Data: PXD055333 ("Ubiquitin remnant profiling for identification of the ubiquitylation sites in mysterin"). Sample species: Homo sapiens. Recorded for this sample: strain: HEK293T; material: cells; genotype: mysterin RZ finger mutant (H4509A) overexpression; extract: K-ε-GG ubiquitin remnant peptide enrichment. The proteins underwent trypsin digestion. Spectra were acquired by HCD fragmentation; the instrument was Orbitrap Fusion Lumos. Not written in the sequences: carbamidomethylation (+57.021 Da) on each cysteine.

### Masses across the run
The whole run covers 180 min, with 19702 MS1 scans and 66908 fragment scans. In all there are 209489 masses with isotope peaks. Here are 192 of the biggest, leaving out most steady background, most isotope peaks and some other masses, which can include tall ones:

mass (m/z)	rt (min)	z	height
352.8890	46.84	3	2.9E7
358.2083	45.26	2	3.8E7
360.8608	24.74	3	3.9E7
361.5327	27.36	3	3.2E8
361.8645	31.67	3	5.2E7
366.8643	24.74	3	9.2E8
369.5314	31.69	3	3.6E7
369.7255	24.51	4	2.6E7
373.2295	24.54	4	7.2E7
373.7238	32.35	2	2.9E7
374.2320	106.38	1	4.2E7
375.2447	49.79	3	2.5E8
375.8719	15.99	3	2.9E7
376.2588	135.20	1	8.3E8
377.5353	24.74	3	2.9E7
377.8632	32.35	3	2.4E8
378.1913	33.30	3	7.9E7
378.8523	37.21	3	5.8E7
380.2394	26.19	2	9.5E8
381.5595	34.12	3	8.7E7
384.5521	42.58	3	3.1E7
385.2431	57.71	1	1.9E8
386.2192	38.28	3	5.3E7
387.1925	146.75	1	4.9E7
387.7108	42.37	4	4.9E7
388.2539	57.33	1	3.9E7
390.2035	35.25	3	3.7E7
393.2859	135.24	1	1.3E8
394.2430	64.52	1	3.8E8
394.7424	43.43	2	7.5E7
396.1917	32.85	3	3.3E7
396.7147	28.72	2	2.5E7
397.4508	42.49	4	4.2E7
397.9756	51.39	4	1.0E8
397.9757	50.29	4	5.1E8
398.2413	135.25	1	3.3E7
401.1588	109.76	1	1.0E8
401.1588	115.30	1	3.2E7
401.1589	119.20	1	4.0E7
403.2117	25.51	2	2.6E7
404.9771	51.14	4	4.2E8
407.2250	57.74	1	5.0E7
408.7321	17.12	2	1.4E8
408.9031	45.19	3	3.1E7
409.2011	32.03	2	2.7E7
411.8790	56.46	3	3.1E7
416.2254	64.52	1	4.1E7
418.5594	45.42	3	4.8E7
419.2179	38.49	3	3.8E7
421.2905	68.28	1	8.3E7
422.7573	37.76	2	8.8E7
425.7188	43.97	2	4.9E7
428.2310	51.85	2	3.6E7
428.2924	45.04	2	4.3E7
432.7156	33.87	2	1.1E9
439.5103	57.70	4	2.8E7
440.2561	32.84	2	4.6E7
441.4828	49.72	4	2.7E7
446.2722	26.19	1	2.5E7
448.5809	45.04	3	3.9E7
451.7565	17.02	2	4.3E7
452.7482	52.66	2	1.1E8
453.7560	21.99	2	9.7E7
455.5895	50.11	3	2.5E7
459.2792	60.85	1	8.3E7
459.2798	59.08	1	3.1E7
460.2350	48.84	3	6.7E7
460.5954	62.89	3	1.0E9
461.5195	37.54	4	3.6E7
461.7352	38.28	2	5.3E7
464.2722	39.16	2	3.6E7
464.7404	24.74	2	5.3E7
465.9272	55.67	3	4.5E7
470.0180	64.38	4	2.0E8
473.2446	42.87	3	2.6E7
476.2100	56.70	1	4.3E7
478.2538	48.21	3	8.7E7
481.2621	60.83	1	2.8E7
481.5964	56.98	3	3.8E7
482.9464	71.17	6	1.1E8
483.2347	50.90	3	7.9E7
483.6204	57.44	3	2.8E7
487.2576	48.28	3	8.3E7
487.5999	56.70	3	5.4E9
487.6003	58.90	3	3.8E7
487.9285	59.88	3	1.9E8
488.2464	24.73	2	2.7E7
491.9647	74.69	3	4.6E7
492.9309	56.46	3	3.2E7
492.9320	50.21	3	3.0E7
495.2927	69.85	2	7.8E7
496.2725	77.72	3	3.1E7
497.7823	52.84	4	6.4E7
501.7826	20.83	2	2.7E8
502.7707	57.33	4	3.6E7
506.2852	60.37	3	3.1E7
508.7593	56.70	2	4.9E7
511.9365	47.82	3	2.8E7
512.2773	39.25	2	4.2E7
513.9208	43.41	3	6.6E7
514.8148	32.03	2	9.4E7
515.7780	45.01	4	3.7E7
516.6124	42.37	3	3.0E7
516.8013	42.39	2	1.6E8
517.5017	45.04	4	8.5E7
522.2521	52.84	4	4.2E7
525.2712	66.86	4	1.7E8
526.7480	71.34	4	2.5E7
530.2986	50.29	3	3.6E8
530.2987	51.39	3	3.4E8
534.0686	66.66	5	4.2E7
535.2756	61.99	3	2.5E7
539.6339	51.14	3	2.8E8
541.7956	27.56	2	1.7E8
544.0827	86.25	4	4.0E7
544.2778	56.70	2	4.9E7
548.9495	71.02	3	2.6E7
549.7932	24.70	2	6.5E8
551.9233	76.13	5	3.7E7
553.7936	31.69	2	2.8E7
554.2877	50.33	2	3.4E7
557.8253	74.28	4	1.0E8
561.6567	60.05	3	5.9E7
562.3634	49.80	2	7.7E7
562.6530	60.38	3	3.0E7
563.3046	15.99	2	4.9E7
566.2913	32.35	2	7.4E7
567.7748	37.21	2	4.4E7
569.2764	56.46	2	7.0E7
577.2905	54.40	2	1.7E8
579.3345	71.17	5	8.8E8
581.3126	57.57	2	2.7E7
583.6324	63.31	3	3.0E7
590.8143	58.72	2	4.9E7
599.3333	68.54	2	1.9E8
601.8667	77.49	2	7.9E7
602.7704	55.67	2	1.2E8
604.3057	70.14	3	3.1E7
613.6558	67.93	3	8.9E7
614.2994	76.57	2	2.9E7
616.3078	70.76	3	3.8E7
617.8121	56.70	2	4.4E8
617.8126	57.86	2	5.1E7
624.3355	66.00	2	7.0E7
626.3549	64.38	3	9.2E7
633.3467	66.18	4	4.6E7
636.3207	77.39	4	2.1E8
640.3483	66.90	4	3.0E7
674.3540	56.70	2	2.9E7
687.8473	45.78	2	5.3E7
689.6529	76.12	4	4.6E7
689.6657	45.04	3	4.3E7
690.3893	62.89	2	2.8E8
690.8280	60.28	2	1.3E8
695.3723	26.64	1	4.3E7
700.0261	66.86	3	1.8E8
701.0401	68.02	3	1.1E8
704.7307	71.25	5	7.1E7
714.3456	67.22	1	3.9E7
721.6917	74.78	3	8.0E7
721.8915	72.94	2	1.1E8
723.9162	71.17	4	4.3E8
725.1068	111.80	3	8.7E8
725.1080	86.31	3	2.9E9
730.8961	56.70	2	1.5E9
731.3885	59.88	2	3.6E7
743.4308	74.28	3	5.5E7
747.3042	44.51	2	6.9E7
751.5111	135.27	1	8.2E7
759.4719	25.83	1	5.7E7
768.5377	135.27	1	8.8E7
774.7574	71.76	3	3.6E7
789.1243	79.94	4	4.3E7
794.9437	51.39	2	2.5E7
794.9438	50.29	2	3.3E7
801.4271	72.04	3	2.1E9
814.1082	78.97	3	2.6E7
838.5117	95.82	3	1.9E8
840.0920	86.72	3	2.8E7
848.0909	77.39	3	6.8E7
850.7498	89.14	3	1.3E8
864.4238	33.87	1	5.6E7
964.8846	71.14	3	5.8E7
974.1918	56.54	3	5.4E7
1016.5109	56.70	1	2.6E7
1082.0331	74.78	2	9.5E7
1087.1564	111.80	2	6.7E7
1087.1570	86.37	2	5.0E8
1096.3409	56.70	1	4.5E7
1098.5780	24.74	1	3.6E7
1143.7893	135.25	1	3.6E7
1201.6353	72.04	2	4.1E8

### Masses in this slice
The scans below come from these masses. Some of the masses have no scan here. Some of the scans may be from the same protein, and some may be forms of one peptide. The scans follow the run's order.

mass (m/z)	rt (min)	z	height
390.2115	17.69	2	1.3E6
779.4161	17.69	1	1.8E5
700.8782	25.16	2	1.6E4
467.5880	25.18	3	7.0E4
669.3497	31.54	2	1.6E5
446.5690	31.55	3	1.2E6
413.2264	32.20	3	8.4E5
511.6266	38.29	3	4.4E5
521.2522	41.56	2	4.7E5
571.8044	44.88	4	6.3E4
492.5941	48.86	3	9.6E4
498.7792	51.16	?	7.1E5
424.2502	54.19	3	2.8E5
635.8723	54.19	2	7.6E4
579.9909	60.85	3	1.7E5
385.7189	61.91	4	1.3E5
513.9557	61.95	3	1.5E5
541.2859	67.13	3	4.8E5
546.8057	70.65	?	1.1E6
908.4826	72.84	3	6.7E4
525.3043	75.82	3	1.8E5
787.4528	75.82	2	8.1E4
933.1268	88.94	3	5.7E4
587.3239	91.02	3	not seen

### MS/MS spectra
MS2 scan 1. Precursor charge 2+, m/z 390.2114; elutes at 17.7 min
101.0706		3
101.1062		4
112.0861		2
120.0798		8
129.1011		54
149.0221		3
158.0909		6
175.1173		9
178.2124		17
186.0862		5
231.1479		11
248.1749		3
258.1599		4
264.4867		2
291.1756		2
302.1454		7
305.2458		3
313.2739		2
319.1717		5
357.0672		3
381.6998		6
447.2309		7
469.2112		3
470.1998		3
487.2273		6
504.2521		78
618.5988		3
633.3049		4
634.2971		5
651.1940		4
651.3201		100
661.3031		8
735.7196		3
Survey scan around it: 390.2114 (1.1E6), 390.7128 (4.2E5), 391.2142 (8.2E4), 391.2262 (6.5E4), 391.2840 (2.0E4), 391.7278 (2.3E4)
Proposed sequence: KFGQGSR
Match probability: 0.95
Labelled peaks: 175.1173 = y1, 319.1717 = y3, 447.2309 = y4, 504.2521 = y5, 651.3201 = y6, 158.0909 = y1-NH3, 302.1454 = y3-NH3, 487.2273 = y5-NH3, 633.3049 = y6-H2O, 634.2971 = y6-NH3, 258.1599 = b2-H2O, 101.1062 = a1, 248.1749 = a2, 381.6998 = p-NH3++, 186.0862 = int. GQ, 101.0706 = Imm-Q, 112.0861 = Imm-R-NH3, 120.0798 = Imm-F

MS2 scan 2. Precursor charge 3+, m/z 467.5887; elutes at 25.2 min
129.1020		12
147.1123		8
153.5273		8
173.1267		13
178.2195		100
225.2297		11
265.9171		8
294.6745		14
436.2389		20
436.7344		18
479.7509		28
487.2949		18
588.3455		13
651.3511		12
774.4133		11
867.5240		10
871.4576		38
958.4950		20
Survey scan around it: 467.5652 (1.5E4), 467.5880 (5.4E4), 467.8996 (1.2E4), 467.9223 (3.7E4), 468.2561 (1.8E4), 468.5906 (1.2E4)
Proposed sequence: VTK(gg)SPGETSKPR
Match probability: 0.99
Labelled peaks: 487.2949 = y4, 588.3455 = y5, 294.6745 = y5++, 774.4133 = y7, 871.4576 = y8, 436.2389 = y8++, 958.4950 = y9, 479.7509 = y9++, 651.3511 = y11++, 173.1267 = a2

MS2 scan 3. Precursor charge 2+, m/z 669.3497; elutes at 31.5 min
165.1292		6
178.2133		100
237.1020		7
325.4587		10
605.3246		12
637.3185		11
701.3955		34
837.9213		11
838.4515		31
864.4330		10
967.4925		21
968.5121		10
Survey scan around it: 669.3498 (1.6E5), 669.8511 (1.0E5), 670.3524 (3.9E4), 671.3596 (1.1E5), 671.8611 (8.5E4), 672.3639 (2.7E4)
Proposed sequence: GAK(gg)EHGAVAVER
Match probability: 0.90
Labelled peaks: 701.3955 = y7, 838.4515 = y8, 967.4925 = y9, 605.3246 = y10++, 864.4330 = b8

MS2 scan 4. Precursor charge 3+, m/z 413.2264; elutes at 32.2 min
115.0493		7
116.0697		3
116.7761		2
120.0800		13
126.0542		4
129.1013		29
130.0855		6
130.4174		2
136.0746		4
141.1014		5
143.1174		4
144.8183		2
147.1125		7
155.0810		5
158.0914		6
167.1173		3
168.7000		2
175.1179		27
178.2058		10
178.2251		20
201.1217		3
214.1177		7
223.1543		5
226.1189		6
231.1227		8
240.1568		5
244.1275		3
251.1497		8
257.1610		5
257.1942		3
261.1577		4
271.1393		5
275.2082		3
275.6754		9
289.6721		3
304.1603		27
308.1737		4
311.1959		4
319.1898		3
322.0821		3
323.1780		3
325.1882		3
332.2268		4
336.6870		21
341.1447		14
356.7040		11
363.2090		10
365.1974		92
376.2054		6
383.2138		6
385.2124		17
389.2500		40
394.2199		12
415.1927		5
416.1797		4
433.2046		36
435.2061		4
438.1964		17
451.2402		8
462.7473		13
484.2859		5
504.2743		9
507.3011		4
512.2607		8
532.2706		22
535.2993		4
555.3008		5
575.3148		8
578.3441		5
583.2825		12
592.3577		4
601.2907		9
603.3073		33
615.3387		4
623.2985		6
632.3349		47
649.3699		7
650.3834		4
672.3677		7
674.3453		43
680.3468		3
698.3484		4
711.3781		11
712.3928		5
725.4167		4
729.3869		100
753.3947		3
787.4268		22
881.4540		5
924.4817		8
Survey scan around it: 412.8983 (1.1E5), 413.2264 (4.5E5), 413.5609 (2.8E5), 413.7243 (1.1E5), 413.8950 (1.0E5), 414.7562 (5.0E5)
Proposed sequence: AK(gg)HLAAVEER
Match probability: 0.99
Labelled peaks: 175.1179 = y1, 304.1603 = y2, 433.2046 = y3, 532.2706 = y4, 603.3073 = y5, 674.3453 = y6, 787.4268 = y7, 394.2199 = y7++, 924.4817 = y8, 462.7473 = y8++, 451.2402 = b3, 158.0914 = y1-NH3, 415.1927 = y3-H2O, 416.1797 = y3-NH3, 385.2124 = y7-H2O++

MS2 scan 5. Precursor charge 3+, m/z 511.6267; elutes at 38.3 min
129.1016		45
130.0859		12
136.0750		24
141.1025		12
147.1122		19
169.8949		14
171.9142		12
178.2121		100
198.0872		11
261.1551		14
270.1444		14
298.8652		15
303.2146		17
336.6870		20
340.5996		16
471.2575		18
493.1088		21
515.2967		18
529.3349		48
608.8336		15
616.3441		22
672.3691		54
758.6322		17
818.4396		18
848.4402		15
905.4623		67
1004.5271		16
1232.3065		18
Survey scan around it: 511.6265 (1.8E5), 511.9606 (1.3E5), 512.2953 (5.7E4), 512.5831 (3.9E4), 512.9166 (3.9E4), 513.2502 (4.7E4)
Proposed sequence: KISTVVSSK(gg)EVNK
Match probability: 0.90
Labelled peaks: 147.1122 = y1, 261.1551 = y2, 818.4396 = y6, 905.4623 = y7, 1004.5271 = y8, 529.3349 = b5, 129.1016 = y1-H2O, 130.0859 = y1-NH3, 471.2575 = y4-H2O

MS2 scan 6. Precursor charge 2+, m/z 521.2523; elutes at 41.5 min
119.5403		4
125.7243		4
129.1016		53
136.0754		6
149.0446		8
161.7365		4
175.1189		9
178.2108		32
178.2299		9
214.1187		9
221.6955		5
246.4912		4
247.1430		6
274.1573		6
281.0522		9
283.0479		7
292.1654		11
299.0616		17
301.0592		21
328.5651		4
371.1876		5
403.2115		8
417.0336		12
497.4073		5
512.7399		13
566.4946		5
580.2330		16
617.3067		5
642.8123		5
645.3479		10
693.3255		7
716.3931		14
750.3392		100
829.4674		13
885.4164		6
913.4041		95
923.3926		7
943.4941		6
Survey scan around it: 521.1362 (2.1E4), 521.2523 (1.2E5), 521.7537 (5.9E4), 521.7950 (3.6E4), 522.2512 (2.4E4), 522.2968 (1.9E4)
Proposed sequence: KYGLNMCR
Match probability: 0.99
Labelled peaks: 175.1189 = y1, 580.2330 = y4, 750.3392 = y6, 913.4041 = y7, 292.1654 = b2, 274.1573 = b2-H2O, 512.7399 = p-NH3++, 136.0754 = Imm-Y

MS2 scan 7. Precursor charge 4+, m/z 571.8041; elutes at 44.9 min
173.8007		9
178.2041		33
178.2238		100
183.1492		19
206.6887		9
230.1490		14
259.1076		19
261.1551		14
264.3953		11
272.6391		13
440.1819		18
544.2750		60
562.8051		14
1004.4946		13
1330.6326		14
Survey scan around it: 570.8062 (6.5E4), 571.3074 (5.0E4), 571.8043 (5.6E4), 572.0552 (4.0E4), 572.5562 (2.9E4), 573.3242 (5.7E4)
Proposed sequence: TKPIPK(gg)K(gg)GTVEGFEPADNK
Match probability: 0.30
Labelled peaks: 261.1551 = y2, 544.2750 = y5, 272.6391 = y5++, 230.1490 = b2

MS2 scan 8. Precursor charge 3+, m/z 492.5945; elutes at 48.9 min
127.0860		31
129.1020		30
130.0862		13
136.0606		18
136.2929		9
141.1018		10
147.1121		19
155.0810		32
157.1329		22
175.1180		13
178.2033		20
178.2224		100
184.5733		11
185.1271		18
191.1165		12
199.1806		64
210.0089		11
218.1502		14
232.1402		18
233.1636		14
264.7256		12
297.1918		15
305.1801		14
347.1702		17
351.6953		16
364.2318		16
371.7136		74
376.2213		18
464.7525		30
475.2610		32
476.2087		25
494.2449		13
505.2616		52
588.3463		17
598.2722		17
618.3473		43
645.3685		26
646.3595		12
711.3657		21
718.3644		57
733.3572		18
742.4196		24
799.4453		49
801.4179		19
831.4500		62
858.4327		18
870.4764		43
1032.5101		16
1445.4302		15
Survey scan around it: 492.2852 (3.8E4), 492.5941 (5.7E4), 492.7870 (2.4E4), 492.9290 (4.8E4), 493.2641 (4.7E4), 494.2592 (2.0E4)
Proposed sequence: K(gg)HSMLFIEASAK
Match probability: 0.99
Labelled peaks: 147.1121 = y1, 218.1502 = y2, 305.1801 = y3, 376.2213 = y4, 505.2616 = y5, 618.3473 = y6, 598.2722 = b4, 711.3657 = b5, 858.4327 = b6, 129.1020 = y1-H2O, 130.0862 = y1-NH3

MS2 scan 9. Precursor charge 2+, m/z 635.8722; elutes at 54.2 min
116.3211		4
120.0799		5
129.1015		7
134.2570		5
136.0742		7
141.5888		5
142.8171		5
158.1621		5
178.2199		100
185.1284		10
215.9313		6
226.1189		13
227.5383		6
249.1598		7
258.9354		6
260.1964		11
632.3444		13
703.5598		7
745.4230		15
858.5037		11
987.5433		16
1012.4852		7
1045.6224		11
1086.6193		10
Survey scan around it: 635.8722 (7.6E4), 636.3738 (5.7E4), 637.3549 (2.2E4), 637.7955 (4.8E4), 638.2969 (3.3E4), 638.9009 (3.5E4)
Proposed sequence: LAVEILNK(gg)EK
Match probability: 0.95
Labelled peaks: 632.3444 = y4, 745.4230 = y5, 858.5037 = y6, 987.5433 = y7, 1086.6193 = y8, 185.1284 = b2, 129.1015 = y1-H2O

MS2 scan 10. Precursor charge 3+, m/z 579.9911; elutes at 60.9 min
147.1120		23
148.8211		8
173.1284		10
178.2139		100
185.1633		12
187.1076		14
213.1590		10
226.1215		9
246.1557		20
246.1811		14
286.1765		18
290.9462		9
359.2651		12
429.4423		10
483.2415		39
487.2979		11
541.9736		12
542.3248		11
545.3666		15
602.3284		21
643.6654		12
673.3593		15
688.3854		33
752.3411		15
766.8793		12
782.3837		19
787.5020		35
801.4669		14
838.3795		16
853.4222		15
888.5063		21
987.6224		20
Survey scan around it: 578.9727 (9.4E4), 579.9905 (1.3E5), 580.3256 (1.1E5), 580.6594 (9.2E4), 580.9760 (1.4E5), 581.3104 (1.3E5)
Proposed sequence: KYAMEQSIK(gg)SVLVK
Match probability: 0.99
Labelled peaks: 147.1120 = y1, 246.1811 = y2, 359.2651 = y3, 545.3666 = y5, 787.5020 = y6, 987.6224 = y8, 688.3854 = y11++, 838.3795 = b7
Probably co-isolated: VSHVSTGGGASLELLEGK (3+), giving 187.1076 = b2, 782.3837 = b9, 801.4669 = y7, 853.4222 = b10, 888.5063 = y8

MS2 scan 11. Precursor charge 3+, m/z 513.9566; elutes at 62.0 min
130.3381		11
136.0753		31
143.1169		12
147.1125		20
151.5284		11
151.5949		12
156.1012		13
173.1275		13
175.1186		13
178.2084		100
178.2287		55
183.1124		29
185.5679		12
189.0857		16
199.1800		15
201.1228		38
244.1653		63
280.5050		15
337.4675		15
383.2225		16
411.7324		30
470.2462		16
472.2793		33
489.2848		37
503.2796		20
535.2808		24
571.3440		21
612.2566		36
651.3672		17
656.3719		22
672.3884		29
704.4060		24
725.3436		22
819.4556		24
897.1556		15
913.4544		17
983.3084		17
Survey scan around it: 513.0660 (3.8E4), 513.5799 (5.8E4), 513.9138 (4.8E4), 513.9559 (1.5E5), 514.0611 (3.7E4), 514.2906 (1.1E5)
Proposed sequence: EVLHK(gg)FTVDLPK
Match probability: 0.99
Labelled peaks: 147.1125 = y1, 244.1653 = y2, 472.2793 = y4, 571.3440 = y5, 672.3884 = y6, 819.4556 = y7, 656.3719 = y10++, 201.1228 = a2

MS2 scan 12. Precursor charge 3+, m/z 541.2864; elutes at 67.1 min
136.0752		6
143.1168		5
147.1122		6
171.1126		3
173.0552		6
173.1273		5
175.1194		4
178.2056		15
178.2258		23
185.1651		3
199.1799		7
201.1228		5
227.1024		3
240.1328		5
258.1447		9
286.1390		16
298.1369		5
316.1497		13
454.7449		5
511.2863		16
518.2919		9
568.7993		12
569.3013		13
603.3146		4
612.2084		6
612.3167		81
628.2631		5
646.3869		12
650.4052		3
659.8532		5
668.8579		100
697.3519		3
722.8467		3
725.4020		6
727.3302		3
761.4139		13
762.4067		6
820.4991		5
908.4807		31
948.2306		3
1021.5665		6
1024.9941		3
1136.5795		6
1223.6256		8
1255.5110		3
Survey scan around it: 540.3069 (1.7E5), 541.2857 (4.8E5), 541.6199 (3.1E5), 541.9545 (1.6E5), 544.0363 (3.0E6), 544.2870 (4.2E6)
Proposed sequence: DGIISDIFDKK(gg)EK
Match probability: 0.95
Labelled peaks: 147.1122 = y1, 518.2919 = y3, 646.3869 = y4, 761.4139 = y5, 908.4807 = y6, 454.7449 = y6++, 1021.5665 = y7, 511.2863 = y7++, 568.7993 = y8++, 1223.6256 = y9, 612.3167 = y9++, 668.8579 = y10++, 725.4020 = y11++, 173.0552 = b2, 286.1390 = b3, 603.3146 = y9-H2O++, 659.8532 = y10-H2O++, 258.1447 = a3, 143.1168 = int. GI-CO, 171.1126 = int. GI, 173.1273 = int. IS-CO, 201.1228 = int. IS, 298.1369 = int. ISD-H2O, 316.1497 = int. ISD, 569.3013 = y8++ isotope

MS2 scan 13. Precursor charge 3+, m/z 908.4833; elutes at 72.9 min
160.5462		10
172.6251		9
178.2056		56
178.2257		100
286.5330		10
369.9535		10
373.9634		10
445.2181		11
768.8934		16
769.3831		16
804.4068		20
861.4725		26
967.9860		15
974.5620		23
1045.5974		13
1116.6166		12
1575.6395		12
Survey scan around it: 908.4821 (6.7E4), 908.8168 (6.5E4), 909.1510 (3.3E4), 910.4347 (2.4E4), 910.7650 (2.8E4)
Proposed sequence: KVEHEISEGNVATAAAAALASAATK(gg)AK
Match probability: 0.55
Other contenders: KVEHEISEGNVATAAAAALASAATKAK(gg), probability 0.05
Localization is not certain.
Labelled peaks (top candidate): 861.4725 = y8, 974.5620 = y9, 1045.5974 = y10, 1116.6166 = y11, 768.8934 = b15++, 804.4068 = b16++

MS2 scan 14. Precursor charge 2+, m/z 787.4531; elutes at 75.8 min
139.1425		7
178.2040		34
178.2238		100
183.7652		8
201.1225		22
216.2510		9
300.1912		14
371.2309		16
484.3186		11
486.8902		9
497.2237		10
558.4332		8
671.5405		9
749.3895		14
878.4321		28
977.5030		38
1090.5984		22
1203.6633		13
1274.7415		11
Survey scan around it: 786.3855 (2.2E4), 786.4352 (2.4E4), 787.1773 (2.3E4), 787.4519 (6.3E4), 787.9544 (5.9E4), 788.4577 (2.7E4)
Proposed sequence: SLVALLVETQMK(gg)K
Match probability: 0.90
Other contenders: SLVALLVETQMKK(gg), probability 0.05
Localization is not certain.
Labelled peaks (top candidate): 749.3895 = y5, 878.4321 = y6, 977.5030 = y7, 1090.5984 = y8, 1203.6633 = y9, 201.1225 = b2, 300.1912 = b3, 371.2309 = b4, 484.3186 = b5

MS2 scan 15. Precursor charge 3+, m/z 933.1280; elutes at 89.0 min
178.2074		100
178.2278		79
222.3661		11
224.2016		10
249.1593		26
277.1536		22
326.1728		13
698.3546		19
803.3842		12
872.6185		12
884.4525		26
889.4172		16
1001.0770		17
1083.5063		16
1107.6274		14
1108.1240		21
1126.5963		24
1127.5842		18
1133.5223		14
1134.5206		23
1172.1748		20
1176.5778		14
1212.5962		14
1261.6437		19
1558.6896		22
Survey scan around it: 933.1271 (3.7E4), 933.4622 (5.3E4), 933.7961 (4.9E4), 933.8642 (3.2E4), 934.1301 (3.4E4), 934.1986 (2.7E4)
Proposed sequence: IYVASVHQDLSDDDIK(gg)SVFEAFGK
Match probability: 0.60
Labelled peaks: 698.3546 = y6, 884.4525 = y8, 277.1536 = b2, 1126.5963 = b10, 1558.6896 = b14, 249.1593 = a2

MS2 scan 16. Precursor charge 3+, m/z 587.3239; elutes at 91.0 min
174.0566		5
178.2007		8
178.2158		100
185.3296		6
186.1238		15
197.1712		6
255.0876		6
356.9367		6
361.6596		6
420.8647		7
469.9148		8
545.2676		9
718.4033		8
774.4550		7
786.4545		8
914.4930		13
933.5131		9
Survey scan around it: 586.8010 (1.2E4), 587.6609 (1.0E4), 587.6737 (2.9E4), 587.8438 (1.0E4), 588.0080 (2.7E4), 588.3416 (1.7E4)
Proposed sequence: no confident match

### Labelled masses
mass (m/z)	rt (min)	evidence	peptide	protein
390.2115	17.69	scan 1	KFGQGSR	RPS29
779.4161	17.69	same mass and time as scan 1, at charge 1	KFGQGSR	RPS29
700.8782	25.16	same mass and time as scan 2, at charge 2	VTK(gg)SPGETSKPR	NSFL1C
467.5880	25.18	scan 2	VTK(gg)SPGETSKPR	NSFL1C
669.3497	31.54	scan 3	GAK(gg)EHGAVAVER	NSFL1C
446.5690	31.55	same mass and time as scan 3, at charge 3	GAK(gg)EHGAVAVER	NSFL1C
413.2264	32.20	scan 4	AK(gg)HLAAVEER	SMARCC1 (or a close relative)
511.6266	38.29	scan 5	KISTVVSSK(gg)EVNK	SRP14
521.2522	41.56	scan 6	KYGLNMCR	RPS29
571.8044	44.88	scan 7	TKPIPK(gg)K(gg)GTVEGFEPADNK (only a guess)	SRP14, if the peptide is right
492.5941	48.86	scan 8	K(gg)HSMLFIEASAK	RAB18
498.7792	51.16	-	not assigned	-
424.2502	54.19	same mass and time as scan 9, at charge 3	LAVEILNK(gg)EK	EIF2AK2
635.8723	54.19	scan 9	LAVEILNK(gg)EK	EIF2AK2
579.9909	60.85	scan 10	KYAMEQSIK(gg)SVLVK	PUF60
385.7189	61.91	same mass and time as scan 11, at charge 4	EVLHK(gg)FTVDLPK	ETF1
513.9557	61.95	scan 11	EVLHK(gg)FTVDLPK	ETF1
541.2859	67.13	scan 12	DGIISDIFDKK(gg)EK	EIF2AK2
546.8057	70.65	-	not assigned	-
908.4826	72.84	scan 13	KVEHEISEGNVATAAAAALASAATK(gg)AK (uncertain)	SMARCC1, if the peptide is right
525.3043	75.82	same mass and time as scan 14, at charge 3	SLVALLVETQMK(gg)K (site uncertain)	SMARCC1 (or a close relative)
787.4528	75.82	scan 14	SLVALLVETQMK(gg)K (site uncertain)	SMARCC1 (or a close relative)
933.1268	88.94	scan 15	IYVASVHQDLSDDDIK(gg)SVFEAFGK (uncertain)	PUF60, if the peptide is right
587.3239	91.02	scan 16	not assigned	-

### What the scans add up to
- Scans 1 and 6: 2 peptides of Small ribosomal subunit protein uS14 (RPS29, P62273). These scans cover residues 13-19 and 33-40 of its 56 residues.
- Scans 2 and 3: 2 peptides of NSFL1 cofactor p47 (NSFL1C, Q9UNZ2). These scans cover residues 125-148 of its 370 residues.
- Scans 4 and 14: 2 peptides of SWI/SNF complex subunit SMARCC1 (SMARCC1, Q92922). These scans cover residues 881-890 and 894-906 of its 1105 residues. Each could also come from a close relative. Scan 13 may belong here too.
- Scans 9 and 12: 2 peptides of Interferon-induced, double-stranded RNA-activated protein kinase (EIF2AK2, P19525). These scans cover residues 70-79 and 500-512 of its 551 residues.